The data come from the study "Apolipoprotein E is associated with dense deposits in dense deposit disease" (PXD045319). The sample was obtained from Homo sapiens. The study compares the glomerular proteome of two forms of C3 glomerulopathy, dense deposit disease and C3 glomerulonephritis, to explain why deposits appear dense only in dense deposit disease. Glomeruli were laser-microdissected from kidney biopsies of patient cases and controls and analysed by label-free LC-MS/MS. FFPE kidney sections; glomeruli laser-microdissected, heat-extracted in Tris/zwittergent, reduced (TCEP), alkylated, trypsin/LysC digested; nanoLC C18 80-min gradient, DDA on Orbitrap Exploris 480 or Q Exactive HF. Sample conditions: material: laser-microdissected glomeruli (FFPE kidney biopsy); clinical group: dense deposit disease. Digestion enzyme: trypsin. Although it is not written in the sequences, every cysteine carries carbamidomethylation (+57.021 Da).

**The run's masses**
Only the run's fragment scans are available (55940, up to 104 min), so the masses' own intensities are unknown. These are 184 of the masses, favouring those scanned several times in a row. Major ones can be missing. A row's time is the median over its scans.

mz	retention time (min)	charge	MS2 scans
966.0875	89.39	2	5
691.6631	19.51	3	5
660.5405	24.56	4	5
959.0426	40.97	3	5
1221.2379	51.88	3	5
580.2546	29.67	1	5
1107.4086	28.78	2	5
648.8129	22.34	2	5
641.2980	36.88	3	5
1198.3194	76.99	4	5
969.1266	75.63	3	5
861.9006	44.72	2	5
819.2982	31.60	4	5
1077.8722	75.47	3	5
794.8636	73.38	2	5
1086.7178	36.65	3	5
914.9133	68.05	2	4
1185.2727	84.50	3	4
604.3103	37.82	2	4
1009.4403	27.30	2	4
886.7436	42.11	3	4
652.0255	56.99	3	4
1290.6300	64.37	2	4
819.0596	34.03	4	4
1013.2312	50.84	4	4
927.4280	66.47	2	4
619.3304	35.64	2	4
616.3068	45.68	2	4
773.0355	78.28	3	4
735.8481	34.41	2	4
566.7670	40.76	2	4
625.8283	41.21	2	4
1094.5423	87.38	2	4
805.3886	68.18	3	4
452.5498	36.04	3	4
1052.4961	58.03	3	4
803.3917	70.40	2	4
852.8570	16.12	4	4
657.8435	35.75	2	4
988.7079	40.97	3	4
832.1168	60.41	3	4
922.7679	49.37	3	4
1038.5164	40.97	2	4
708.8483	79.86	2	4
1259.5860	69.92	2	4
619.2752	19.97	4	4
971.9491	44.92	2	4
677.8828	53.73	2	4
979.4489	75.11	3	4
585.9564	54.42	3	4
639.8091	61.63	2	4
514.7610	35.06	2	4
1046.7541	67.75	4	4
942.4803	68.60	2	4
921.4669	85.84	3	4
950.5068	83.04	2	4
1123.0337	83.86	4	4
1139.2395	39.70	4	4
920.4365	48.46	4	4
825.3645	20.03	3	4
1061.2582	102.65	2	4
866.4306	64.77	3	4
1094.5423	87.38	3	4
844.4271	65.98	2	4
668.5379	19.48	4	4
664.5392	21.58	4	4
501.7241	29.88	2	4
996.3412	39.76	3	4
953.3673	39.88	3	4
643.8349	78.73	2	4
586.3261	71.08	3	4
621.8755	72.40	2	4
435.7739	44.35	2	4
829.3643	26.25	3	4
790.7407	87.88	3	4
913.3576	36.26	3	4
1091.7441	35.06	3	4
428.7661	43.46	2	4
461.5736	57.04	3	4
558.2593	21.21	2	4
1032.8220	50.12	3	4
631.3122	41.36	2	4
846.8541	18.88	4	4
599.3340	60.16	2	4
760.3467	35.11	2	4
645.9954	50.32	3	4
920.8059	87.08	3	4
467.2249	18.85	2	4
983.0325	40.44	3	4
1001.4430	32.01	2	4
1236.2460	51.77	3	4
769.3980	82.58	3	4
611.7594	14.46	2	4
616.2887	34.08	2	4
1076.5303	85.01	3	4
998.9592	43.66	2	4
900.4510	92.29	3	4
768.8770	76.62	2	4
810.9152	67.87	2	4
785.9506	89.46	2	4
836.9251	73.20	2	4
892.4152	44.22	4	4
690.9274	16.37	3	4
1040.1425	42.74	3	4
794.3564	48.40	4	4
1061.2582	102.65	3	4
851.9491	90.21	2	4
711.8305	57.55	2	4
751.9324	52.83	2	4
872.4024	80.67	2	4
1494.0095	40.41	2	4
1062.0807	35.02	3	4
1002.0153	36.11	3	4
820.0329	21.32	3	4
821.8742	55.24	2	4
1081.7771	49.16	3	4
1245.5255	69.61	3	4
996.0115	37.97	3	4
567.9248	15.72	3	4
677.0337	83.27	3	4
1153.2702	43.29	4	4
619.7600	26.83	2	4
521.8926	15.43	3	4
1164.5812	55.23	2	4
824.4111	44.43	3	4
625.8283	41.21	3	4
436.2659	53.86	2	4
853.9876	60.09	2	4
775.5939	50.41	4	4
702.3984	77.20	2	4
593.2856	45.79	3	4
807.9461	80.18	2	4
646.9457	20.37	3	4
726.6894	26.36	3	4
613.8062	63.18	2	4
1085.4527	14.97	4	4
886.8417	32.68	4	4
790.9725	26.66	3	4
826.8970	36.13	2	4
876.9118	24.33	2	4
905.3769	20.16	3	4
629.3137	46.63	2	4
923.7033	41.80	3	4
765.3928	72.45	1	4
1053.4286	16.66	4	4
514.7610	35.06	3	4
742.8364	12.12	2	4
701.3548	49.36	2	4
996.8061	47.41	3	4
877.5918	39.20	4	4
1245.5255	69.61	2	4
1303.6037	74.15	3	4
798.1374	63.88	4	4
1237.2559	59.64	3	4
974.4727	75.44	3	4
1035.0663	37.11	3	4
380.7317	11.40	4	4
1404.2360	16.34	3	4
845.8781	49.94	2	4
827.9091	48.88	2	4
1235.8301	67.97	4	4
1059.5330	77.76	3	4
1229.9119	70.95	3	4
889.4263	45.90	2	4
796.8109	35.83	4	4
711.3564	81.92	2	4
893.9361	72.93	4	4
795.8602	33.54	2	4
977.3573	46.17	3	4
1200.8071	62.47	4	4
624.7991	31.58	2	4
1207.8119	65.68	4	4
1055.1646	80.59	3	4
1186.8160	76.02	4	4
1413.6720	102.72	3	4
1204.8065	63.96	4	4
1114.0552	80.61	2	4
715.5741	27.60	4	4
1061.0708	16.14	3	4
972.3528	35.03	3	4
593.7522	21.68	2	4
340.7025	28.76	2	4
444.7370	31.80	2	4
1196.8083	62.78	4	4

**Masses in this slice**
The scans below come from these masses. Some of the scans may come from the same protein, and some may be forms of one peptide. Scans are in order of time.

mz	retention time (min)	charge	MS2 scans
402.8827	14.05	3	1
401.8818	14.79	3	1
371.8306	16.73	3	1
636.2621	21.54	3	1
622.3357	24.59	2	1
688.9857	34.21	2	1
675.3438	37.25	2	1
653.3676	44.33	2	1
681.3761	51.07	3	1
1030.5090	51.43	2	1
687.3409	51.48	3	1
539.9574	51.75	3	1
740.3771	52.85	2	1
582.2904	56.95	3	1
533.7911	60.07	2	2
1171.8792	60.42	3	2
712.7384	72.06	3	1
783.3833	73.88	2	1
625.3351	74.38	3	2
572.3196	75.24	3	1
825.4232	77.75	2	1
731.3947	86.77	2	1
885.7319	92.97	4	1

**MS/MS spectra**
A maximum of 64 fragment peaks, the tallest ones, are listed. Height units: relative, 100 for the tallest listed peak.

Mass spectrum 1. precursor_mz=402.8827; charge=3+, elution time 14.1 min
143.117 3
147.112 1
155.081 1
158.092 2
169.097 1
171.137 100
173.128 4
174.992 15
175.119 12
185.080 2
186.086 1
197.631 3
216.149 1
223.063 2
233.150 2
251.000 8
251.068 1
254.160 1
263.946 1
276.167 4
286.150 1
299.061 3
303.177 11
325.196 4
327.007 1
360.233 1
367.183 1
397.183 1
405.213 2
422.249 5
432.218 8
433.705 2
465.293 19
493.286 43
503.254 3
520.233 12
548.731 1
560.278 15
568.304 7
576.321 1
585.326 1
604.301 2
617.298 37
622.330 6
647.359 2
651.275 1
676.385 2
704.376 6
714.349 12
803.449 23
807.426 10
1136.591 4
Call: APRPAPGGAEQR
How sure: very strong
Could also be: -
Source protein: Endonuclease domain-containing 1 protein (ENDOD1, O94919)
What each peak is:
143.117 3 ?
147.112 1 ?
155.081 1 int(PG)
158.092 2 y1-NH3
169.097 1 b2
171.137 100 ?
173.128 4 ?
174.992 15 ?
175.119 12 y1
185.080 2 ?
186.086 1 int(GGA)
197.631 3 ?
216.149 1 ?
223.063 2 ?
233.150 2 ?
251.000 8 ?
251.068 1 ?
254.160 1 int(PR)
263.946 1 ?
276.167 4 ?
286.150 1 y2-NH3
299.061 3 ?
303.177 11 y2
325.196 4 b3
327.007 1 ?
360.233 1 ?
367.183 1 ?
397.183 1 ?
405.213 2 ?
422.249 5 b4
432.218 8 y3
433.705 2 ?
465.293 19 a5
493.286 43 b5
503.254 3 y4
520.233 12 ?
548.731 1 ?
560.278 15 y5
568.304 7 y11 2+
576.321 1 int(PRPAPG)
585.326 1 ?
604.301 2 ?
617.298 37 y6
622.330 6 ?
647.359 2 b7
651.275 1 ?
676.385 2 a8
704.376 6 b8
714.349 12 y7
803.449 23 ?
807.426 10 ?
1136.591 4 ?

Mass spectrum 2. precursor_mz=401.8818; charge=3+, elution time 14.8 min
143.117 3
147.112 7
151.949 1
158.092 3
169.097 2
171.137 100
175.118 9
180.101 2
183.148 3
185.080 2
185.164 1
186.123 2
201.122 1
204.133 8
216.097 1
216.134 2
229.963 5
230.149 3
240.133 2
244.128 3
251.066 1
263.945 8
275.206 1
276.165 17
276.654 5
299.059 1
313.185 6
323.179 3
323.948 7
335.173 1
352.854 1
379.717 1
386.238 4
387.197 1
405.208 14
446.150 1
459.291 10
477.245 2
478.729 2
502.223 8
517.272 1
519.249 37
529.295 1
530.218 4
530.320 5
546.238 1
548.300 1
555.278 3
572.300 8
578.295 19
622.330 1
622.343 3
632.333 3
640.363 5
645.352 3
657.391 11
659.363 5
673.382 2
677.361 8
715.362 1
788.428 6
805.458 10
Call: KKEDALNETR
How sure: very strong
Could also be: -
Source protein: Clusterin (CLU, P10909)
What each peak is:
143.117 3 ?
147.112 7 ?
151.949 1 ?
158.092 3 y1-NH3
169.097 2 ?
171.137 100 ?
175.118 9 y1
180.101 2 ?
183.148 3 ?
185.080 2 ?
185.164 1 ?
186.123 2 ?
201.122 1 ?
204.133 8 ?
216.097 1 ?
216.134 2 ?
229.963 5 ?
230.149 3 ?
240.133 2 ?
244.128 3 ?
251.066 1 ?
263.945 8 ?
275.206 1 ?
276.165 17 y2
276.654 5 ?
299.059 1 ?
313.185 6 ?
323.179 3 ?
323.948 7 ?
335.173 1 ?
352.854 1 ?
379.717 1 ?
386.238 4 b3
387.197 1 y3-H2O
405.208 14 y3
446.150 1 ?
459.291 10 ?
477.245 2 ?
478.729 2 ?
502.223 8 y4-NH3
517.272 1 ?
519.249 37 y4
529.295 1 ?
530.218 4 ?
530.320 5 ?
546.238 1 ?
548.300 1 ?
555.278 3 b5-NH3
572.300 8 b5
578.295 19 ?
622.330 1 ?
622.343 3 ?
632.333 3 y5
640.363 5 ?
645.352 3 ?
657.391 11 ?
659.363 5 ?
673.382 2 ?
677.361 8 ?
715.362 1 ?
788.428 6 ?
805.458 10 ?

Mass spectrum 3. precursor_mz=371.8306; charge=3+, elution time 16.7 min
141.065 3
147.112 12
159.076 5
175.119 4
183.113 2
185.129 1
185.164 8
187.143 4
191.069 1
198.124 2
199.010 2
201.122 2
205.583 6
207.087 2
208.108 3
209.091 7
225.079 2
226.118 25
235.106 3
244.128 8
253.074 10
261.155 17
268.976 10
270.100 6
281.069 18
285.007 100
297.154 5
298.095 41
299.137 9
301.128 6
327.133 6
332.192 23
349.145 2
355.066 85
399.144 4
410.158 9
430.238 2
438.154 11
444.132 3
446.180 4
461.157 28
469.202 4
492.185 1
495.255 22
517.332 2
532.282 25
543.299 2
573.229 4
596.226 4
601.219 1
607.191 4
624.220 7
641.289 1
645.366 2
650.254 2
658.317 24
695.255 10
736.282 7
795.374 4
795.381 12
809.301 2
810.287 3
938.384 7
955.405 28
Call: GTCHYYANK
How sure: very strong
Could also be: -
Source protein: Collagen alpha-2(IV) chain (COL4A2, P08572)
What each peak is:
141.065 3 b2-H2O
147.112 12 y1
159.076 5 b2
175.119 4 ?
183.113 2 ?
185.129 1 ?
185.164 8 ?
187.143 4 ?
191.069 1 ?
198.124 2 ?
199.010 2 ?
201.122 2 ?
205.583 6 ?
207.087 2 ?
208.108 3 ?
209.091 7 ?
225.079 2 ?
226.118 25 ?
235.106 3 ?
244.128 8 y2-NH3
253.074 10 ?
261.155 17 y2
268.976 10 ?
270.100 6 ?
281.069 18 ?
285.007 100 ?
297.154 5 ?
298.095 41 ?
299.137 9 ?
301.128 6 ?
327.133 6 ?
332.192 23 y3
349.145 2 ?
355.066 85 ?
399.144 4 int(TCH)
410.158 9 ?
430.238 2 ?
438.154 11 b4-H2O
444.132 3 ?
446.180 4 ?
461.157 28 int(CHY)
469.202 4 ?
492.185 1 ?
495.255 22 y4
517.332 2 ?
532.282 25 ?
543.299 2 ?
573.229 4 ?
596.226 4 ?
601.219 1 b5-H2O
607.191 4 ?
624.220 7 int(CHYY)
641.289 1 y5-NH3
645.366 2 ?
650.254 2 ?
658.317 24 y5
695.255 10 ?
736.282 7 ?
795.374 4 ?
795.381 12 y6
809.301 2 ?
810.287 3 ?
938.384 7 y7-NH3
955.405 28 y7

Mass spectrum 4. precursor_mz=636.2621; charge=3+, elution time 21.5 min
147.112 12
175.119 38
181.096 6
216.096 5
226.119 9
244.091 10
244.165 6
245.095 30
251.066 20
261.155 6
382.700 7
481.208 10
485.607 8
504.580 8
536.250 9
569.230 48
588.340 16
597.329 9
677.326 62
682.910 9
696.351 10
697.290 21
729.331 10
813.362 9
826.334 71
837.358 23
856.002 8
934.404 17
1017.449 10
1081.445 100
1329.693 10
Call: HSQTDQEPM(+15.99)CPVGM(+31.99)NK
How sure: weak
Could also be: HSQTDQEP(+15.99)MCPVGM(+31.99)NK [weak]
The fragments leave the site open.
Source protein: Collagen alpha-2(IV) chain (COL4A2, P08572)
What each peak is for the first candidate:
147.112 12 y1
175.119 38 ?
181.096 6 ?
216.096 5 int(SQ)
226.119 9 ?
244.091 10 int(DQ)
244.165 6 ?
245.095 30 int(PM(+15.99))
251.066 20 ?
261.155 6 y2
382.700 7 ?
481.208 10 y4
485.607 8 ?
504.580 8 ?
536.250 9 ?
569.230 48 b5
588.340 16 ?
597.329 9 ?
677.326 62 y6
682.910 9 ?
696.351 10 ?
697.290 21 b6
729.331 10 ?
813.362 9 ?
826.334 71 b7
837.358 23 y7
856.002 8 ?
934.404 17 ?
1017.449 10 y9-CH4SO
1081.445 100 y9
1329.693 10 ?

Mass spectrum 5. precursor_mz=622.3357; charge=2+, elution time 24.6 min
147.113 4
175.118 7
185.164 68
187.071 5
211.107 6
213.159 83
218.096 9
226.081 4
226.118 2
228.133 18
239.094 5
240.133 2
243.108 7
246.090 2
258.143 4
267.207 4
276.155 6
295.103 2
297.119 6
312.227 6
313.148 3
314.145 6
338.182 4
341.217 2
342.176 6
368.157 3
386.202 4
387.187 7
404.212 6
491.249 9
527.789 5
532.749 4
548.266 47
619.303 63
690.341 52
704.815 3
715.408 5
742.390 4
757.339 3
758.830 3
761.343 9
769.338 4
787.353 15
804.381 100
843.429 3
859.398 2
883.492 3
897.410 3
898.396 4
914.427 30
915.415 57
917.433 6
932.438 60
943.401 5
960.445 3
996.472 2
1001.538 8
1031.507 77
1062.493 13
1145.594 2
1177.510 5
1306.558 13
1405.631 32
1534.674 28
Call: VLVQNAAGSQEK
How sure: very strong
Could also be: -
Source protein: Talin-1 (TLN1, Q9Y490)
What each peak is:
147.113 4 y1
175.118 7 ?
185.164 68 a2
187.071 5 ?
211.107 6 ?
213.159 83 b2
218.096 9 ?
226.081 4 ?
226.118 2 ?
228.133 18 int(VQ)
239.094 5 ?
240.133 2 ?
243.108 7 int(QN)
246.090 2 ?
258.143 4 y2-H2O
267.207 4 ?
276.155 6 y2
295.103 2 ?
297.119 6 ?
312.227 6 b3
313.148 3 ?
314.145 6 int(QNA)
338.182 4 ?
341.217 2 int(LVQ)
342.176 6 int(VQN)
368.157 3 ?
386.202 4 y3-H2O
387.187 7 y3-NH3
404.212 6 y3
491.249 9 y4
527.789 5 ?
532.749 4 ?
548.266 47 y5
619.303 63 y6
690.341 52 y7
704.815 3 ?
715.408 5 ?
742.390 4 ?
757.339 3 ?
758.830 3 ?
761.343 9 ?
769.338 4 ?
787.353 15 y8-NH3
804.381 100 y8
843.429 3 ?
859.398 2 ?
883.492 3 ?
897.410 3 ?
898.396 4 ?
914.427 30 y9-H2O
915.415 57 y9-NH3
917.433 6 ?
932.438 60 y9
943.401 5 ?
960.445 3 ?
996.472 2 ?
1001.538 8 ?
1031.507 77 y10
1062.493 13 ?
1145.594 2 ?
1177.510 5 ?
1306.558 13 ?
1405.631 32 ?
1534.674 28 ?

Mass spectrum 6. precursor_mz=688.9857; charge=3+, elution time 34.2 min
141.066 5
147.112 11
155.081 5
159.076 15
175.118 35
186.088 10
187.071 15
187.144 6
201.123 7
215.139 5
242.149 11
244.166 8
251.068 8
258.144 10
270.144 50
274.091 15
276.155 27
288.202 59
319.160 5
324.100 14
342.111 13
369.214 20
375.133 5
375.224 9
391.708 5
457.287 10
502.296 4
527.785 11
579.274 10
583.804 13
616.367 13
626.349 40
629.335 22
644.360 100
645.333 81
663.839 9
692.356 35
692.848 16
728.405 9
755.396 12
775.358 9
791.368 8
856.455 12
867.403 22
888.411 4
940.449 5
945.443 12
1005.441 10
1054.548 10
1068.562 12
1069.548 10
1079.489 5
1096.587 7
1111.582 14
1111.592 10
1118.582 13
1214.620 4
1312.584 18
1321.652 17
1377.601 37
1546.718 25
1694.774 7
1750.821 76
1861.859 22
Call: GEQGFM(+31.99)GNTGPTGAVGDRGPK
How sure: strong
Could also be: -
Source protein: Collagen alpha-2(IV) chain (COL4A2, P08572)
What each peak is:
141.066 5 ?
147.112 11 y1
155.081 5 ?
159.076 15 a2
175.118 35 ?
186.088 10 ?
187.071 15 b2
187.144 6 ?
201.123 7 ?
215.139 5 ?
242.149 11 ?
244.166 8 y2
251.068 8 ?
258.144 10 ?
270.144 50 ?
274.091 15 ?
276.155 27 ?
288.202 59 ?
319.160 5 ?
324.100 14 ?
342.111 13 ?
369.214 20 ?
375.133 5 ?
375.224 9 ?
391.708 5 y8-NH3 2+
457.287 10 y4
502.296 4 ?
527.785 11 y11 2+
579.274 10 ?
583.804 13 ?
616.367 13 ?
626.349 40 ?
629.335 22 y6
644.360 100 ?
645.333 81 ?
663.839 9 y14 2+
692.356 35 y15 2+
692.848 16 ?
728.405 9 y7
755.396 12 ?
775.358 9 ?
791.368 8 ?
856.455 12 y9
867.403 22 y18-NH3 2+
888.411 4 ?
940.449 5 ?
945.443 12 ?
1005.441 10 ?
1054.548 10 y11
1068.562 12 ?
1069.548 10 ?
1079.489 5 ?
1096.587 7 ?
1111.582 14 y12
1111.592 10 ?
1118.582 13 ?
1214.620 4 ?
1312.584 18 ?
1321.652 17 ?
1377.601 37 ?
1546.718 25 y16
1694.774 7 ?
1750.821 76 y18
1861.859 22 y19-NH3

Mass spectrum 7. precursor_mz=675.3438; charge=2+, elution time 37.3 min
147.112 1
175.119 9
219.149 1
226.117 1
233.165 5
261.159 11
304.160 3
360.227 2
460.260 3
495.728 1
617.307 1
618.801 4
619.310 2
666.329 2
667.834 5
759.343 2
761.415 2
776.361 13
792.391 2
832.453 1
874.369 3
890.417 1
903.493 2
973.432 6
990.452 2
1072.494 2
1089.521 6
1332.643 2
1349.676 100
Call: IFVVDSNDRER
How sure: very strong
Could also be: -
Source protein: ADP-ribosylation factor 1 (ARF1, P84077) (or a close relative)
What each peak is:
147.112 1 ?
175.119 9 y1
219.149 1 ?
226.117 1 ?
233.165 5 a2
261.159 11 b2
304.160 3 y2
360.227 2 b3
460.260 3 y3
495.728 1 y8 2+
617.307 1 ?
618.801 4 y10 2+
619.310 2 ?
666.329 2 p-H2O 2+
667.834 5 ?
759.343 2 y6-NH3
761.415 2 ?
776.361 13 y6
792.391 2 ?
832.453 1 ?
874.369 3 y7-NH3
890.417 1 b8
903.493 2 ?
973.432 6 y8-NH3
990.452 2 y8
1072.494 2 y9-NH3
1089.521 6 y9
1332.643 2 ?
1349.676 100 p

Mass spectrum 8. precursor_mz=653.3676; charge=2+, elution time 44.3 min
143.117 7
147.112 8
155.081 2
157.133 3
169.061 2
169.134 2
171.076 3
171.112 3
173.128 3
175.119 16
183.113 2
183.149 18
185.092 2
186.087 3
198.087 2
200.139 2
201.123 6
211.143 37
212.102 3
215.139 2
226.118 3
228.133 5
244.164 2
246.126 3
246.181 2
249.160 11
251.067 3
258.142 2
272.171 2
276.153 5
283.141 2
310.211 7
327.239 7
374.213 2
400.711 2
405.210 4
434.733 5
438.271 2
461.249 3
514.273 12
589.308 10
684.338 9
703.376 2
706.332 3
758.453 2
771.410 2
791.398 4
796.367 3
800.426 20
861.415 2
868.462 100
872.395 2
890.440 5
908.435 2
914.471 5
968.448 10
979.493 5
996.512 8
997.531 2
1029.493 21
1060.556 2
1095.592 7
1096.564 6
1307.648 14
Call: (+26.02)-IAVQPGTVGPQGR
How sure: strong
Could also be: -
Source protein: Collagen alpha-2(IV) chain (COL4A2, P08572)
What each peak is:
143.117 7 int(AV-CO)
147.112 8 ?
155.081 2 int(PG)
157.133 3 ?
169.061 2 ?
169.134 2 ?
171.076 3 ?
171.112 3 int(AV)
173.128 3 int(TV-CO)
175.119 16 y1
183.113 2 int(TV-H2O)
183.149 18 a2
185.092 2 ?
186.087 3 int(QG)
198.087 2 ?
200.139 2 int(VQ-CO)
201.123 6 int(TV)
211.143 37 b2
212.102 3 ?
215.139 2 ?
226.118 3 int(QP)
228.133 5 int(VQ)
244.164 2 ?
246.126 3 ?
246.181 2 ?
249.160 11 ?
251.067 3 ?
258.142 2 int(GTV)
272.171 2 ?
276.153 5 ?
283.141 2 int(QPG)
310.211 7 b3
327.239 7 ?
374.213 2 ?
400.711 2 ?
405.210 4 ?
434.733 5 y9 2+
438.271 2 b4
461.249 3 ?
514.273 12 y5
589.308 10 ?
684.338 9 ?
703.376 2 ?
706.332 3 ?
758.453 2 ?
771.410 2 y8
791.398 4 ?
796.367 3 ?
800.426 20 ?
861.415 2 ?
868.462 100 y9
872.395 2 ?
890.440 5 ?
908.435 2 ?
914.471 5 ?
968.448 10 ?
979.493 5 y10-NH3
996.512 8 y10
997.531 2 ?
1029.493 21 ?
1060.556 2 ?
1095.592 7 y11
1096.564 6 ?
1307.648 14 ?

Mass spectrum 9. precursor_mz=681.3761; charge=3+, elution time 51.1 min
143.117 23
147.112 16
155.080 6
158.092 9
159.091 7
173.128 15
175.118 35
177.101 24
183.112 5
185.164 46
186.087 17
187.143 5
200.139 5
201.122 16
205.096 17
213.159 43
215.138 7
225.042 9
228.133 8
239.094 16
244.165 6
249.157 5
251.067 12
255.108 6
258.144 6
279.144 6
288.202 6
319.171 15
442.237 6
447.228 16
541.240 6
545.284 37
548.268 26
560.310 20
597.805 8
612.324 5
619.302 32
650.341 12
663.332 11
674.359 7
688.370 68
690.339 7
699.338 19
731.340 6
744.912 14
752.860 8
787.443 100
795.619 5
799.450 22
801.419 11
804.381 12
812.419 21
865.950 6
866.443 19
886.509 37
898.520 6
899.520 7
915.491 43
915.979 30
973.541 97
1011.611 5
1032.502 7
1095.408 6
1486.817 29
Against scan 5, this peptide measures about 798.45 Da heavier. Recurring here: that scan's b2, y1, y5, y6, y7 and y8.
Call: VLVEDTK(+14.02)VLVQNAAGSQEK
How sure: moderate
Could also be: VLVED(+14.02)TKVLVQNAAGSQEK [very weak]
The fragments leave the site open.
Source protein: Talin-1 (TLN1, Q9Y490)
What each peak is for the first candidate:
143.117 23 ?
147.112 16 y1
155.080 6 ?
158.092 9 ?
159.091 7 ?
173.128 15 ?
175.118 35 ?
177.101 24 ?
183.112 5 ?
185.164 46 a2
186.087 17 ?
187.143 5 ?
200.139 5 ?
201.122 16 ?
205.096 17 ?
213.159 43 b2
215.138 7 ?
225.042 9 ?
228.133 8 ?
239.094 16 ?
244.165 6 ?
249.157 5 ?
251.067 12 ?
255.108 6 ?
258.144 6 y2-H2O
279.144 6 ?
288.202 6 ?
319.171 15 ?
442.237 6 ?
447.228 16 ?
541.240 6 ?
545.284 37 ?
548.268 26 y5
560.310 20 ?
597.805 8 ?
612.324 5 ?
619.302 32 y6
650.341 12 ?
663.332 11 ?
674.359 7 ?
688.370 68 ?
690.339 7 y7
699.338 19 ?
731.340 6 ?
744.912 14 ?
752.860 8 ?
787.443 100 ?
795.619 5 ?
799.450 22 b7
801.419 11 y15 2+
804.381 12 y8
812.419 21 ?
865.950 6 y16 2+
866.443 19 ?
886.509 37 ?
898.520 6 b8
899.520 7 b8 isotope
915.491 43 ?
915.979 30 ?
973.541 97 ?
1011.611 5 b9
1032.502 7 ?
1095.408 6 ?
1486.817 29 y14

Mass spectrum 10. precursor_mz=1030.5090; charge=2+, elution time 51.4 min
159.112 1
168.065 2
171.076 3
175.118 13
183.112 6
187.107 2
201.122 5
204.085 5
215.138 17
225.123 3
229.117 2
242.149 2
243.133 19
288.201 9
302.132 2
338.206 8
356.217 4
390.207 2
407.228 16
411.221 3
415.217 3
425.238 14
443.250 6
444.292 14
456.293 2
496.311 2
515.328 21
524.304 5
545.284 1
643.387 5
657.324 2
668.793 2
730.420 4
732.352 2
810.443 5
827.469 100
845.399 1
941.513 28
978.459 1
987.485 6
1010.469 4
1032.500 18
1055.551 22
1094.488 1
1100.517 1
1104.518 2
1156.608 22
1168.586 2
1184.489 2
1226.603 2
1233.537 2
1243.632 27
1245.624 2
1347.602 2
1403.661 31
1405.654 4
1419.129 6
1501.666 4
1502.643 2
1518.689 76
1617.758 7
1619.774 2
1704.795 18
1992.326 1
Call: EILSVDCSTNNPSQAK(+27.99)LR
How sure: strong
Could also be: -
Source protein: Clusterin (CLU, P10909)
What each peak is:
159.112 1 int(SV-CO)
168.065 2 ?
171.076 3 ?
175.118 13 y1
183.112 6 int(LS-H2O)
187.107 2 int(SV)
201.122 5 int(LS)
204.085 5 ?
215.138 17 a2
225.123 3 b2-H2O
229.117 2 ?
242.149 2 ?
243.133 19 b2
288.201 9 y2
302.132 2 int(SVD)
338.206 8 b3-H2O
356.217 4 b3
390.207 2 ?
407.228 16 ?
411.221 3 ?
415.217 3 int(LSVD)
425.238 14 b4-H2O
443.250 6 b4
444.292 14 y3
456.293 2 ?
496.311 2 ?
515.328 21 y4
524.304 5 b5-H2O
545.284 1 ?
643.387 5 y5
657.324 2 ?
668.793 2 ?
730.420 4 y6
732.352 2 ?
810.443 5 y7-NH3
827.469 100 y7
845.399 1 ?
941.513 28 y8
978.459 1 ?
987.485 6 ?
1010.469 4 ?
1032.500 18 ?
1055.551 22 y9
1094.488 1 ?
1100.517 1 ?
1104.518 2 ?
1156.608 22 y10
1168.586 2 ?
1184.489 2 ?
1226.603 2 y11-NH3
1233.537 2 b11
1243.632 27 y11
1245.624 2 ?
1347.602 2 ?
1403.661 31 y12
1405.654 4 ?
1419.129 6 ?
1501.666 4 y13-NH3
1502.643 2 ?
1518.689 76 y13
1617.758 7 y14
1619.774 2 ?
1704.795 18 y15
1992.326 1 ?

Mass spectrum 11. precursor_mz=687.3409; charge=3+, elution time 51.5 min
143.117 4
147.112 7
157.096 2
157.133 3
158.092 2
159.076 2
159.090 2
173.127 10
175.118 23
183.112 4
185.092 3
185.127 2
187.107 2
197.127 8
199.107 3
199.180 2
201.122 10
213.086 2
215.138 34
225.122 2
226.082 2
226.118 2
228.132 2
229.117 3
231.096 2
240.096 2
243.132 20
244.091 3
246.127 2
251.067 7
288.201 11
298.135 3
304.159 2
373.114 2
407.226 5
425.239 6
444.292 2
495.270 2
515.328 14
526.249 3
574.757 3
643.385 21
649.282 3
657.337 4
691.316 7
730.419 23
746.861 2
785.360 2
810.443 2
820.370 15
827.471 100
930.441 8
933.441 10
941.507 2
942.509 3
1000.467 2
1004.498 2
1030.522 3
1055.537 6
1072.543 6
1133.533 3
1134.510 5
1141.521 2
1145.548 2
The same neutral mass as scan 10, at another charge and at about the same time. Recurring here: that scan's y1, y2, y3, y4, y5, y6, y7 and y8.
Call: EILSVDCSTNNPSQAK(+27.99)LR
How sure: strong
Could also be: -
Source protein: Clusterin (CLU, P10909)
What each peak is:
143.117 4 ?
147.112 7 ?
157.096 2 int(PS-CO)
157.133 3 ?
158.092 2 y1-NH3
159.076 2 ?
159.090 2 ?
173.127 10 int(LS-CO)
175.118 23 y1
183.112 4 int(LS-H2O)
185.092 3 int(PS)
185.127 2 ?
187.107 2 int(SV)
197.127 8 ?
199.107 3 ?
199.180 2 ?
201.122 10 int(LS)
213.086 2 ?
215.138 34 a2
225.122 2 b2-H2O
226.082 2 ?
226.118 2 ?
228.132 2 int(AK(+27.99))
229.117 3 ?
231.096 2 ?
240.096 2 ?
243.132 20 b2
244.091 3 ?
246.127 2 ?
251.067 7 ?
288.201 11 y2
298.135 3 ?
304.159 2 ?
373.114 2 ?
407.226 5 ?
425.239 6 b4-H2O
444.292 2 y3
495.270 2 ?
515.328 14 y4
526.249 3 ?
574.757 3 ?
643.385 21 y5
649.282 3 ?
657.337 4 b6
691.316 7 ?
730.419 23 y6
746.861 2 ?
785.360 2 ?
810.443 2 y7-NH3
820.370 15 ?
827.471 100 y7
930.441 8 ?
933.441 10 ?
941.507 2 y8
942.509 3 ?
1000.467 2 ?
1004.498 2 ?
1030.522 3 ?
1055.537 6 ?
1072.543 6 ?
1133.533 3 ?
1134.510 5 ?
1141.521 2 ?
1145.548 2 ?

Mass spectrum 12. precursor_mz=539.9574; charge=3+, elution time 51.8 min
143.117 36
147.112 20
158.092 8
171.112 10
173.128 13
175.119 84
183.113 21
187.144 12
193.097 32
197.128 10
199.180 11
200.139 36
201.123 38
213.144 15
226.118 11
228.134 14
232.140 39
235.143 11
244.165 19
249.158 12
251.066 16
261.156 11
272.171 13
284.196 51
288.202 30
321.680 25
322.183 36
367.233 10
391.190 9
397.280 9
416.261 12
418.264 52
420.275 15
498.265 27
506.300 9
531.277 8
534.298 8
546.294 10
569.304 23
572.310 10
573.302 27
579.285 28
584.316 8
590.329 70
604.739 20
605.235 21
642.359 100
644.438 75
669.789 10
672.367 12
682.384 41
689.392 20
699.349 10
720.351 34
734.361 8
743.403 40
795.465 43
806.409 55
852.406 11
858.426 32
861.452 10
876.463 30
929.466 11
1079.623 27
Call: GK(+14.02)GFSVVADTPELQR
How sure: strong
Could also be: -
Source protein: LIM and SH3 domain protein 1 (LASP1, Q14847)
What each peak is:
143.117 36 ?
147.112 20 ?
158.092 8 y1-NH3
171.112 10 ?
173.128 13 ?
175.119 84 y1
183.113 21 b2-NH3
187.144 12 ?
193.097 32 ?
197.128 10 ?
199.180 11 ?
200.139 36 b2
201.123 38 ?
213.144 15 ?
226.118 11 ?
228.134 14 ?
232.140 39 ?
235.143 11 ?
244.165 19 ?
249.158 12 ?
251.066 16 ?
261.156 11 ?
272.171 13 ?
284.196 51 ?
288.202 30 ?
321.680 25 y5 2+
322.183 36 ?
367.233 10 ?
391.190 9 ?
397.280 9 ?
416.261 12 y3
418.264 52 ?
420.275 15 ?
498.265 27 ?
506.300 9 ?
531.277 8 ?
534.298 8 ?
546.294 10 ?
569.304 23 ?
572.310 10 b6-H2O
573.302 27 b6-NH3
579.285 28 ?
584.316 8 ?
590.329 70 b6
604.739 20 ?
605.235 21 ?
642.359 100 y5
644.438 75 ?
669.789 10 ?
672.367 12 b7-NH3
682.384 41 ?
689.392 20 b7
699.349 10 ?
720.351 34 ?
734.361 8 ?
743.403 40 y6
795.465 43 ?
806.409 55 ?
852.406 11 ?
858.426 32 y7
861.452 10 ?
876.463 30 ?
929.466 11 y8
1079.623 27 ?

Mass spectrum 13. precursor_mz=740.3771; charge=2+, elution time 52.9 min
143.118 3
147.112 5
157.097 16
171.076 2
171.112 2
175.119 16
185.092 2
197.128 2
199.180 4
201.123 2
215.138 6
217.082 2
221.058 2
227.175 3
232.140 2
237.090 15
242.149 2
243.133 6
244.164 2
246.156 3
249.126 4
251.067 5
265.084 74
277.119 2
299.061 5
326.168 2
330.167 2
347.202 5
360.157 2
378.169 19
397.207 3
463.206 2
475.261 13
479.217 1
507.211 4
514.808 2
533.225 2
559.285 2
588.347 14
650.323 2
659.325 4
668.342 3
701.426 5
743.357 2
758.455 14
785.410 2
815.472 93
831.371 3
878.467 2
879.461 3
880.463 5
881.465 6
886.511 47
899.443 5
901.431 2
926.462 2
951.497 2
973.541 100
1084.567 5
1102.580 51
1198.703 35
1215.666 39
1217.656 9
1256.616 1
Call: TM(+31.99)LESAGGLIQTAR
How sure: strong
Could also be: -
Source protein: Talin-1 (TLN1, Q9Y490)
What each peak is:
143.118 3 int(GL-CO)
147.112 5 ?
157.097 16 ?
171.076 2 ?
171.112 2 int(GL)
175.119 16 y1
185.092 2 ?
197.128 2 ?
199.180 4 int(LI-CO)
201.123 2 ?
215.138 6 int(LE-CO)
217.082 2 int(ES)
221.058 2 ?
227.175 3 int(LI)
232.140 2 ?
237.090 15 a2
242.149 2 int(IQ)
243.133 6 int(LE)
244.164 2 ?
246.156 3 y2
249.126 4 int(M(+31.99)L-CO)
251.067 5 ?
265.084 74 b2
277.119 2 int(M(+31.99)L)
299.061 5 ?
326.168 2 ?
330.167 2 int(LES)
347.202 5 y3
360.157 2 b3-H2O
378.169 19 b3
397.207 3 ?
463.206 2 ?
475.261 13 y4
479.217 1 a4
507.211 4 b4
514.808 2 ?
533.225 2 ?
559.285 2 ?
588.347 14 y5
650.323 2 ?
659.325 4 ?
668.342 3 ?
701.426 5 y6
743.357 2 ?
758.455 14 y7
785.410 2 ?
815.472 93 y8
831.371 3 ?
878.467 2 ?
879.461 3 ?
880.463 5 ?
881.465 6 ?
886.511 47 y9
899.443 5 ?
901.431 2 ?
926.462 2 ?
951.497 2 ?
973.541 100 y10
1084.567 5 y11-H2O
1102.580 51 y11
1198.703 35 ?
1215.666 39 y12
1217.656 9 ?
1256.616 1 ?

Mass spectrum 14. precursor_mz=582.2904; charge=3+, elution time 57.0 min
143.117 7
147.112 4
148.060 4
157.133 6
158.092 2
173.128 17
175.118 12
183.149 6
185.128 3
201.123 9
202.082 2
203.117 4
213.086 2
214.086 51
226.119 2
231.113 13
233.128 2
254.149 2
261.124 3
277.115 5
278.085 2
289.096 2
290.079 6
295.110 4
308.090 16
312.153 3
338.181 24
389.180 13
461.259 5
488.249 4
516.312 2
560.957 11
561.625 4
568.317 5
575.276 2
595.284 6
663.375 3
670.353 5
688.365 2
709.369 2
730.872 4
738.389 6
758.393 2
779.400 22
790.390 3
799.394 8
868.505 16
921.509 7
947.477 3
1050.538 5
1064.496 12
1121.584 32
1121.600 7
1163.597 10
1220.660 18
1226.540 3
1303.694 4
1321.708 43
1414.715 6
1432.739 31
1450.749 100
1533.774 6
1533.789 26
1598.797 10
Call: FM(+15.99)ETVAEK(+14.02)ALQEYR
How sure: strong
Could also be: -
Source protein: Clusterin (CLU, P10909)
What each peak is:
143.117 7 ?
147.112 4 ?
148.060 4 ?
157.133 6 int(AL-CO)
158.092 2 y1-NH3
173.128 17 int(TV-CO)
175.118 12 y1
183.149 6 ?
185.128 3 int(AL)
201.123 9 int(TV)
202.082 2 ?
203.117 4 ?
213.086 2 ?
214.086 51 ?
226.119 2 ?
231.113 13 b2-CH4SO
233.128 2 ?
254.149 2 ?
261.124 3 ?
277.115 5 ?
278.085 2 ?
289.096 2 ?
290.079 6 ?
295.110 4 b2
308.090 16 ?
312.153 3 ?
338.181 24 y2
389.180 13 ?
461.259 5 y7 2+
488.249 4 ?
516.312 2 ?
560.957 11 p-CH4SO 3+
561.625 4 ?
568.317 5 ?
575.276 2 ?
595.284 6 y4
663.375 3 ?
670.353 5 ?
688.365 2 ?
709.369 2 ?
730.872 4 ?
738.389 6 ?
758.393 2 ?
779.400 22 y6
790.390 3 y13-H2O 2+
799.394 8 y13 2+
868.505 16 ?
921.509 7 y7
947.477 3 ?
1050.538 5 ?
1064.496 12 ?
1121.584 32 ?
1121.600 7 y9
1163.597 10 ?
1220.660 18 y10
1226.540 3 ?
1303.694 4 y11-H2O
1321.708 43 y11
1414.715 6 ?
1432.739 31 y12-H2O
1450.749 100 y12
1533.774 6 ?
1533.789 26 y13-CH4SO
1598.797 10 ?

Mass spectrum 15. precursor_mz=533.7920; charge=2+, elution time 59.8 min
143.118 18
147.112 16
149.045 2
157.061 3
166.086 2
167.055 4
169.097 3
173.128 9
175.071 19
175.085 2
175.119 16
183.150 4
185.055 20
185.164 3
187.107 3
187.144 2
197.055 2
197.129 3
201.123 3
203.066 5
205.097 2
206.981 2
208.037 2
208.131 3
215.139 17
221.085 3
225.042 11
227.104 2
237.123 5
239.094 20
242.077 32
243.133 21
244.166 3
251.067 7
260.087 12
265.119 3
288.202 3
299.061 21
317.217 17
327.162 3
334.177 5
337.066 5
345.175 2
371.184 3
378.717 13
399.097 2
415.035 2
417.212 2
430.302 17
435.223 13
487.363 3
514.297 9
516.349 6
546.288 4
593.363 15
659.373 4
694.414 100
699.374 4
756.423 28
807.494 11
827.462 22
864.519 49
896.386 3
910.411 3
Call: DSGITYLGIK
How sure: very strong
Could also be: -
Source protein: Dual specificity protein phosphatase 3 (DUSP3, P51452)
What each peak is:
143.118 18 ?
147.112 16 y1
149.045 2 ?
157.061 3 ?
166.086 2 ?
167.055 4 ?
169.097 3 ?
173.128 9 ?
175.071 19 a2
175.085 2 ?
175.119 16 ?
183.150 4 ?
185.055 20 b2-H2O
185.164 3 ?
187.107 3 ?
187.144 2 int(IT-CO)
197.055 2 ?
197.129 3 int(IT-H2O)
201.123 3 ?
203.066 5 b2
205.097 2 ?
206.981 2 ?
208.037 2 ?
208.131 3 ?
215.139 17 int(IT)
221.085 3 ?
225.042 11 ?
227.104 2 ?
237.123 5 int(TY-CO)
239.094 20 ?
242.077 32 b3-H2O
243.133 21 ?
244.166 3 ?
251.067 7 ?
260.087 12 b3
265.119 3 int(TY)
288.202 3 ?
299.061 21 ?
317.217 17 y3
327.162 3 ?
334.177 5 int(YLG)
337.066 5 ?
345.175 2 ?
371.184 3 ?
378.717 13 ?
399.097 2 ?
415.035 2 ?
417.212 2 ?
430.302 17 y4
435.223 13 int(GITY)
487.363 3 ?
514.297 9 ?
516.349 6 ?
546.288 4 ?
593.363 15 y5
659.373 4 ?
694.414 100 y6
699.374 4 ?
756.423 28 ?
807.494 11 y7
827.462 22 ?
864.519 49 y8
896.386 3 ?
910.411 3 ?

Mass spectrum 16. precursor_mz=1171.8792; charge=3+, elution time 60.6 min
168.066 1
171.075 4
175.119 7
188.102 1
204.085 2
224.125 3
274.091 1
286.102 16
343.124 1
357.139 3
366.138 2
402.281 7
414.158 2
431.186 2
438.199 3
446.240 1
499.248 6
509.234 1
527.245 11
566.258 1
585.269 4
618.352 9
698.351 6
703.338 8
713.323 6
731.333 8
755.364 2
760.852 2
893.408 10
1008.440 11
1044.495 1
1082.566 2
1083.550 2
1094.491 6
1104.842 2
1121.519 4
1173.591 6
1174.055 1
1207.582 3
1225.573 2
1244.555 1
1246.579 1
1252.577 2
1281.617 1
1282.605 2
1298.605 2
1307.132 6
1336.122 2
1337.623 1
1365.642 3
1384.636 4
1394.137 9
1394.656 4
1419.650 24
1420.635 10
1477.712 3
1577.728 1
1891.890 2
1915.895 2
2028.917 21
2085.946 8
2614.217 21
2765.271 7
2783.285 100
Call: GFP(+15.99)GDAGLP(+15.99)GPP(+15.99)GFLGP(+15.99)P(+15.99)GPAGTP(+15.99)GQIDCDTDVKR
How sure: very weak
Could also be: GFP(+15.99)GDAGLP(+15.99)GPP(+15.99)GFLGPP(+15.99)GP(+15.99)AGTP(+15.99)GQIDCDTDVKR [very weak]
The fragments leave the site open.
Source protein: Collagen alpha-2(IV) chain (COL4A2, P08572), if the peptide is right
What each peak is for the first candidate:
168.066 1 ?
171.075 4 int(P(+15.99)G)
175.119 7 y1
188.102 1 ?
204.085 2 ?
224.125 3 ?
274.091 1 ?
286.102 16 int(P(+15.99)GD)
343.124 1 ?
357.139 3 int(P(+15.99)GDA)
366.138 2 ?
402.281 7 y3
414.158 2 int(P(+15.99)GDAG)
431.186 2 ?
438.199 3 int(P(+15.99)GPP(+15.99)G)
446.240 1 ?
499.248 6 ?
509.234 1 int(P(+15.99)P(+15.99)GPAG)
527.245 11 int(P(+15.99)GQID)
566.258 1 ?
585.269 4 int(P(+15.99)GPP(+15.99)GF)
618.352 9 y5
698.351 6 ?
703.338 8 a8
713.323 6 b8-H2O
731.333 8 b8
755.364 2 ?
760.852 2 y13 2+
893.408 10 y7
1008.440 11 y8
1044.495 1 ?
1082.566 2 ?
1083.550 2 ?
1094.491 6 ?
1104.842 2 ?
1121.519 4 y9
1173.591 6 ?
1174.055 1 ?
1207.582 3 ?
1225.573 2 ?
1244.555 1 ?
1246.579 1 ?
1252.577 2 ?
1281.617 1 ?
1282.605 2 ?
1298.605 2 y25-NH3 2+
1307.132 6 ?
1336.122 2 ?
1337.623 1 ?
1365.642 3 ?
1384.636 4 ?
1394.137 9 ?
1394.656 4 ?
1419.650 24 y12
1420.635 10 ?
1477.712 3 ?
1577.728 1 y14
1891.890 2 ?
1915.895 2 ?
2028.917 21 y19
2085.946 8 y20
2614.217 21 ?
2765.271 7 y27-H2O
2783.285 100 y27

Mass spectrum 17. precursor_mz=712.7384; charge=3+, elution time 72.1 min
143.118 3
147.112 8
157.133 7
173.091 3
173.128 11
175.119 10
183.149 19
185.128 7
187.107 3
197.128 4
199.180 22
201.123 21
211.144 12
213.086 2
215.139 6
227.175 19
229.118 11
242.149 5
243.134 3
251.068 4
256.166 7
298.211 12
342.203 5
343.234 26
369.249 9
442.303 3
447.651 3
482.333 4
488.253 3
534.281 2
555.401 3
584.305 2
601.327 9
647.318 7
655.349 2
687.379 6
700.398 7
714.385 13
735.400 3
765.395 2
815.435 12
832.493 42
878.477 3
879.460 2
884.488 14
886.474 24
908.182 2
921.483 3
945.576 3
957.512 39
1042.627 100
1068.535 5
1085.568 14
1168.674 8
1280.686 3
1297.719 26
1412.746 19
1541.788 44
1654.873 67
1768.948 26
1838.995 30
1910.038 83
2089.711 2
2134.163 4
Call: LLAALLEDEGGSGR(+14.02)PLLQAAK
How sure: very weak
Could also be: LLAALLEDEGGSGRPLLQAAK(+14.02) [very weak]
The fragments leave the site open.
Source protein: Talin-1 (TLN1, Q9Y490), if the peptide is right
What each peak is for the first candidate:
143.118 3 ?
147.112 8 y1
157.133 7 int(LA-CO)
173.091 3 ?
173.128 11 ?
175.119 10 ?
183.149 19 int(PL-CO)
185.128 7 int(LA)
187.107 3 ?
197.128 4 ?
199.180 22 a2
201.123 21 y2-NH3
211.144 12 int(PL)
213.086 2 ?
215.139 6 int(LE-CO)
227.175 19 b2
229.118 11 ?
242.149 5 int(LQ)
243.134 3 int(LE)
251.068 4 ?
256.166 7 int(LAA)
298.211 12 b3
342.203 5 ?
343.234 26 ?
369.249 9 b4
442.303 3 ?
447.651 3 ?
482.333 4 b5
488.253 3 ?
534.281 2 ?
555.401 3 ?
584.305 2 ?
601.327 9 ?
647.318 7 ?
655.349 2 ?
687.379 6 ?
700.398 7 ?
714.385 13 ?
735.400 3 ?
765.395 2 ?
815.435 12 ?
832.493 42 ?
878.477 3 ?
879.460 2 ?
884.488 14 y17 2+
886.474 24 ?
908.182 2 ?
921.483 3 ?
945.576 3 ?
957.512 39 ?
1042.627 100 ?
1068.535 5 ?
1085.568 14 ?
1168.674 8 y12
1280.686 3 y13-NH3
1297.719 26 y13
1412.746 19 y14
1541.788 44 y15
1654.873 67 y16
1768.948 26 ?
1838.995 30 y18
1910.038 83 y19
2089.711 2 ?
2134.163 4 ?

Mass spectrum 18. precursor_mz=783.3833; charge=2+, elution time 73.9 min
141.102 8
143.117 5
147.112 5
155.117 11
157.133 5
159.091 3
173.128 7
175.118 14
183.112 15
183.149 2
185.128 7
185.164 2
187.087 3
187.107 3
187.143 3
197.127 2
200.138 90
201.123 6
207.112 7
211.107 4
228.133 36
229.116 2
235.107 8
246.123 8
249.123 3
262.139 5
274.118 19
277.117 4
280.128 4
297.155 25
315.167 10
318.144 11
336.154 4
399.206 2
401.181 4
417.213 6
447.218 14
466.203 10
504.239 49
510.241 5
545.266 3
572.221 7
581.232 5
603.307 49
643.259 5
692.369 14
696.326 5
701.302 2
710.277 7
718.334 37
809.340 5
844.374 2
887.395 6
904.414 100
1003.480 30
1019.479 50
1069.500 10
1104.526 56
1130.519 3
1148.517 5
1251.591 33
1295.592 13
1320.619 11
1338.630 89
Call: NISFTVWDVGGQDK
How sure: very strong
Could also be: -
Source protein: ADP-ribosylation factor 1 (ARF1, P84077) (or a close relative)
What each peak is:
141.102 8 ?
143.117 5 ?
147.112 5 y1
155.117 11 ?
157.133 5 ?
159.091 3 imm. W
173.128 7 int(IS-CO)
175.118 14 ?
183.112 15 int(IS-H2O)
183.149 2 ?
185.128 7 ?
185.164 2 ?
187.087 3 ?
187.107 3 ?
187.143 3 ?
197.127 2 ?
200.138 90 a2
201.123 6 int(IS)
207.112 7 int(SF-CO)
211.107 4 b2-NH3
228.133 36 b2
229.116 2 ?
235.107 8 int(SF)
246.123 8 ?
249.123 3 int(FT)
262.139 5 y2
274.118 19 ?
277.117 4 ?
280.128 4 ?
297.155 25 b3-H2O
315.167 10 b3
318.144 11 int(SFT-H2O)
336.154 4 int(SFT)
399.206 2 ?
401.181 4 int(VWD)
417.213 6 ?
447.218 14 y4
466.203 10 ?
504.239 49 y5
510.241 5 ?
545.266 3 b5-H2O
572.221 7 ?
581.232 5 ?
603.307 49 y6
643.259 5 ?
692.369 14 ?
696.326 5 ?
701.302 2 y7-NH3
710.277 7 ?
718.334 37 y7
809.340 5 ?
844.374 2 ?
887.395 6 y8-NH3
904.414 100 y8
1003.480 30 y9
1019.479 50 ?
1069.500 10 ?
1104.526 56 y10
1130.519 3 ?
1148.517 5 ?
1251.591 33 y11
1295.592 13 ?
1320.619 11 y12-H2O
1338.630 89 y12

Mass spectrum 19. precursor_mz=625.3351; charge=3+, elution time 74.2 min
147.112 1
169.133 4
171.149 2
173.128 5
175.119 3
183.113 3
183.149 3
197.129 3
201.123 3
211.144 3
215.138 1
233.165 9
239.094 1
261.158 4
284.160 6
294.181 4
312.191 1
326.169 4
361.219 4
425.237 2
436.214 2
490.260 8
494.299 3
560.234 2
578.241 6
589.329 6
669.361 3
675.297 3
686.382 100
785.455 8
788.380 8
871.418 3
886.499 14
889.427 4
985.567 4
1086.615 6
Call: LFDSDPITVTVPVEVSR
How sure: very strong
Could also be: -
Source protein: Clusterin (CLU, P10909)
What each peak is:
147.112 1 ?
169.133 4 int(VP-CO)
171.149 2 ?
173.128 5 int(TV-CO)
175.119 3 y1
183.113 3 int(TV-H2O)
183.149 3 int(PI-CO)
197.129 3 int(VP)
201.123 3 int(TV)
211.144 3 int(PI)
215.138 1 int(IT)
233.165 9 a2
239.094 1 ?
261.158 4 b2
284.160 6 ?
294.181 4 int(PIT-H2O)
312.191 1 int(PIT)
326.169 4 int(DPI)
361.219 4 y3
425.237 2 int(VPVE)
436.214 2 ?
490.260 8 y4
494.299 3 ?
560.234 2 b5-H2O
578.241 6 b5
589.329 6 y5
669.361 3 y6-NH3
675.297 3 b6
686.382 100 y6
785.455 8 y7
788.380 8 b7
871.418 3 b8-H2O
886.499 14 y8
889.427 4 b8
985.567 4 y9
1086.615 6 y10

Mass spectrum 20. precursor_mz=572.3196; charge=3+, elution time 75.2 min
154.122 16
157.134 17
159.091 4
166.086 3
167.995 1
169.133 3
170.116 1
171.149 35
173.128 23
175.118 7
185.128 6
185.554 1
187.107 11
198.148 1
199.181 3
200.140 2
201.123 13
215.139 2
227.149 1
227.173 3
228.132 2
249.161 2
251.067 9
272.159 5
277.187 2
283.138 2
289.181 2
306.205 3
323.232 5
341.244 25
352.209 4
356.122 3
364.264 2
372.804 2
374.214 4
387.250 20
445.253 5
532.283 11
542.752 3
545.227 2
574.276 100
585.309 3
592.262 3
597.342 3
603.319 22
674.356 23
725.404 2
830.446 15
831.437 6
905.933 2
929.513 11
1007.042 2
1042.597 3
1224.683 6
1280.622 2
Call: SIAAATSALVK(+27.99)AASAAQR
How sure: strong
Could also be: -
Source protein: Talin-1 (TLN1, Q9Y490)
What each peak is:
154.122 16 ?
157.134 17 ?
159.091 4 ?
166.086 3 ?
167.995 1 ?
169.133 3 ?
170.116 1 ?
171.149 35 ?
173.128 23 a2
175.118 7 y1
185.128 6 ?
185.554 1 ?
187.107 11 ?
198.148 1 ?
199.181 3 ?
200.140 2 ?
201.123 13 b2
215.139 2 ?
227.149 1 ?
227.173 3 ?
228.132 2 ?
249.161 2 ?
251.067 9 ?
272.159 5 b3
277.187 2 ?
283.138 2 ?
289.181 2 ?
306.205 3 ?
323.232 5 ?
341.244 25 ?
352.209 4 ?
356.122 3 ?
364.264 2 ?
372.804 2 ?
374.214 4 y3
387.250 20 ?
445.253 5 y4
532.283 11 y5
542.752 3 ?
545.227 2 ?
574.276 100 ?
585.309 3 y6-H2O
592.262 3 ?
597.342 3 ?
603.319 22 y6
674.356 23 y7
725.404 2 ?
830.446 15 y8
831.437 6 ?
905.933 2 ?
929.513 11 y9
1007.042 2 ?
1042.597 3 y10
1224.683 6 ?
1280.622 2 ?

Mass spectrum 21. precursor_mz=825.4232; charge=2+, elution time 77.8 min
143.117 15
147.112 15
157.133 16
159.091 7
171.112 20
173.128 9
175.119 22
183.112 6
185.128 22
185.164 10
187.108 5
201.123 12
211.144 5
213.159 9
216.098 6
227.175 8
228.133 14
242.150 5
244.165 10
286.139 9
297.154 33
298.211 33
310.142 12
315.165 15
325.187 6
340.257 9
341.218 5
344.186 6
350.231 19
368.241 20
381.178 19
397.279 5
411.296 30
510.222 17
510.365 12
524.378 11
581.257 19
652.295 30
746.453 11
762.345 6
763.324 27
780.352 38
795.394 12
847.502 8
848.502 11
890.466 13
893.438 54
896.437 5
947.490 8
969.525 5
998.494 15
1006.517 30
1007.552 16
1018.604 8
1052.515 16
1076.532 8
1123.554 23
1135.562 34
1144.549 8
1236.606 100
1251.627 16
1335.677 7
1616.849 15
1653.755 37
Call: VAGSVTELIQAAEAM(+31.99)K
How sure: strong
Could also be: -
Source protein: Talin-1 (TLN1, Q9Y490)
What each peak is:
143.117 15 a2
147.112 15 y1
157.133 16 ?
159.091 7 ?
171.112 20 b2
173.128 9 int(VT-CO)
175.119 22 ?
183.112 6 int(VT-H2O)
185.128 22 ?
185.164 10 ?
187.108 5 int(SV)
201.123 12 int(VT)
211.144 5 ?
213.159 9 ?
216.098 6 int(AGS)
227.175 8 int(LI)
228.133 14 b3
242.150 5 int(IQ)
244.165 10 ?
286.139 9 ?
297.154 33 b4-H2O
298.211 33 ?
310.142 12 y2
315.165 15 b4
325.187 6 ?
340.257 9 ?
341.218 5 ?
344.186 6 ?
350.231 19 ?
368.241 20 ?
381.178 19 y3
397.279 5 ?
411.296 30 ?
510.222 17 y4
510.365 12 ?
524.378 11 ?
581.257 19 y5
652.295 30 y6
746.453 11 ?
762.345 6 y7-H2O
763.324 27 y7-NH3
780.352 38 y7
795.394 12 ?
847.502 8 ?
848.502 11 ?
890.466 13 ?
893.438 54 y8
896.437 5 ?
947.490 8 ?
969.525 5 ?
998.494 15 ?
1006.517 30 y9
1007.552 16 ?
1018.604 8 ?
1052.515 16 ?
1076.532 8 ?
1123.554 23 ?
1135.562 34 y10
1144.549 8 ?
1236.606 100 y11
1251.627 16 ?
1335.677 7 y12
1616.849 15 ?
1653.755 37 ?

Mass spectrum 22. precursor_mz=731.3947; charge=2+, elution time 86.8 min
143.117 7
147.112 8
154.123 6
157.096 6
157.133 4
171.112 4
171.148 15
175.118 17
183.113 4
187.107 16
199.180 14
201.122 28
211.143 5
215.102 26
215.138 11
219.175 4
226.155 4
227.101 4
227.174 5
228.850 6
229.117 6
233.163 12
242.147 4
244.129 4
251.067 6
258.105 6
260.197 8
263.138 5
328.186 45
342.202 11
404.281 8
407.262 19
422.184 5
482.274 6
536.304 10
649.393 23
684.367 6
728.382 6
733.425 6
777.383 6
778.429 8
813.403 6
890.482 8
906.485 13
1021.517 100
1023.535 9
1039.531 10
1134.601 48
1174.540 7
Call: VDLLN(+0.98)QEIEFLK
How sure: very strong
Could also be: -
Source protein: Keratin, type II cytoskeletal 2 epidermal (KRT2, P35908) (or a close relative), a common contaminant
What each peak is:
143.117 7 ?
147.112 8 y1
154.123 6 ?
157.096 6 ?
157.133 4 ?
171.112 4 ?
171.148 15 ?
175.118 17 ?
183.113 4 ?
187.107 16 a2
199.180 14 int(LL-CO)
201.122 28 int(DL-CO)
211.143 5 ?
215.102 26 b2
215.138 11 ?
219.175 4 ?
226.155 4 ?
227.101 4 ?
227.174 5 int(LL)
228.850 6 ?
229.117 6 int(DL)
233.163 12 ?
242.147 4 ?
244.129 4 ?
251.067 6 ?
258.105 6 ?
260.197 8 y2
263.138 5 ?
328.186 45 b3
342.202 11 int(DLL)
404.281 8 ?
407.262 19 y3
422.184 5 ?
482.274 6 ?
536.304 10 y4
649.393 23 y5
684.367 6 b6
728.382 6 ?
733.425 6 ?
777.383 6 ?
778.429 8 y6
813.403 6 b7
890.482 8 ?
906.485 13 y7
1021.517 100 y8
1023.535 9 ?
1039.531 10 ?
1134.601 48 y9
1174.540 7 ?

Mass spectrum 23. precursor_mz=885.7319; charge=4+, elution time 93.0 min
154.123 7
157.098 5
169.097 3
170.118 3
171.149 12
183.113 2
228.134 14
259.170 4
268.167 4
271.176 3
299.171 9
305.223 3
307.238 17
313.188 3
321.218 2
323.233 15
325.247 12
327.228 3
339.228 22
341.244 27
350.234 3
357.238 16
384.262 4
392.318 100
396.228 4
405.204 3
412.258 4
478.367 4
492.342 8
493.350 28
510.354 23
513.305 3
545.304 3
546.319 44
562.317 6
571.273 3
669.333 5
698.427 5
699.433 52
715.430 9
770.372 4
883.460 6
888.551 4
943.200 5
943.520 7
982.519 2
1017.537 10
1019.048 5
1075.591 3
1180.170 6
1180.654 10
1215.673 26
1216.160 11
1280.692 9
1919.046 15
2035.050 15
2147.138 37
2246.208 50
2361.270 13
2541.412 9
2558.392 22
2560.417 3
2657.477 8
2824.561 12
Call: no peptide assigned

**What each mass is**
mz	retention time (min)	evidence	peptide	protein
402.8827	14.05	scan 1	APRPAPGGAEQR	ENDOD1
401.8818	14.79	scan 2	KKEDALNETR	CLU
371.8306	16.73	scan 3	GTCHYYANK	COL4A2
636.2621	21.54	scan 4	HSQTDQEPM(+15.99)CPVGM(+31.99)NK (site uncertain)	COL4A2
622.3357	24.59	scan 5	VLVQNAAGSQEK	TLN1
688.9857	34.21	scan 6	GEQGFM(+31.99)GNTGPTGAVGDRGPK	COL4A2
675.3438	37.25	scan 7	IFVVDSNDRER	ARF1 (or a close relative)
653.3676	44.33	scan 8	(+26.02)-IAVQPGTVGPQGR	COL4A2
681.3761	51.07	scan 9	VLVEDTK(+14.02)VLVQNAAGSQEK (site uncertain)	TLN1
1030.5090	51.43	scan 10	EILSVDCSTNNPSQAK(+27.99)LR	CLU
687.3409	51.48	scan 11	EILSVDCSTNNPSQAK(+27.99)LR	CLU
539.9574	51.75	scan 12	GK(+14.02)GFSVVADTPELQR	LASP1
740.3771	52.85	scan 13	TM(+31.99)LESAGGLIQTAR	TLN1
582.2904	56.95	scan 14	FM(+15.99)ETVAEK(+14.02)ALQEYR	CLU
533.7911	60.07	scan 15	DSGITYLGIK	DUSP3
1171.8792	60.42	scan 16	GFP(+15.99)GDAGLP(+15.99)GPP(+15.99)GFLGP(+15.99)P(+15.99)GPAGTP(+15.99)GQIDCDTDVKR (only a guess)	COL4A2, if the peptide is right
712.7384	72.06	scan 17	LLAALLEDEGGSGR(+14.02)PLLQAAK (only a guess)	TLN1, if the peptide is right
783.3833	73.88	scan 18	NISFTVWDVGGQDK	ARF1 (or a close relative)
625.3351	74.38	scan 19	LFDSDPITVTVPVEVSR	CLU
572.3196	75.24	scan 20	SIAAATSALVK(+27.99)AASAAQR	TLN1
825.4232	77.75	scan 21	VAGSVTELIQAAEAM(+31.99)K	TLN1
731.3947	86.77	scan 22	VDLLN(+0.98)QEIEFLK	KRT2 (or a close relative), a contaminant
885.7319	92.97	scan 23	unknown	-

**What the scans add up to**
- Scans 2, 10, 11, 14 and 19: 4 peptides of Clusterin (CLU, P10909). These scans cover residues 80-89, 307-324, 409-425 and 430-443 of its 449 residues.
- Scans 3, 4, 6 and 8: 4 peptides of Collagen alpha-2(IV) chain (COL4A2, P08572). These scans cover residues 1350-1370, 1397-1409, 1495-1510 and 1663-1671 of its 1712 residues. Scan 16 may belong here too.
- Scans 5, 9, 13, 20 and 21: 5 peptides of Talin-1 (TLN1, Q9Y490). These scans cover residues 1605-1618, 2025-2043, 2276-2291 and 2351-2368 of its 2541 residues. Scan 17 may belong here too.
- Scans 7 and 18: 2 peptides of ADP-ribosylation factor 1 (ARF1, P84077). These scans cover residues 60-73 and 89-99 of its 181 residues. Each could also come from a close relative.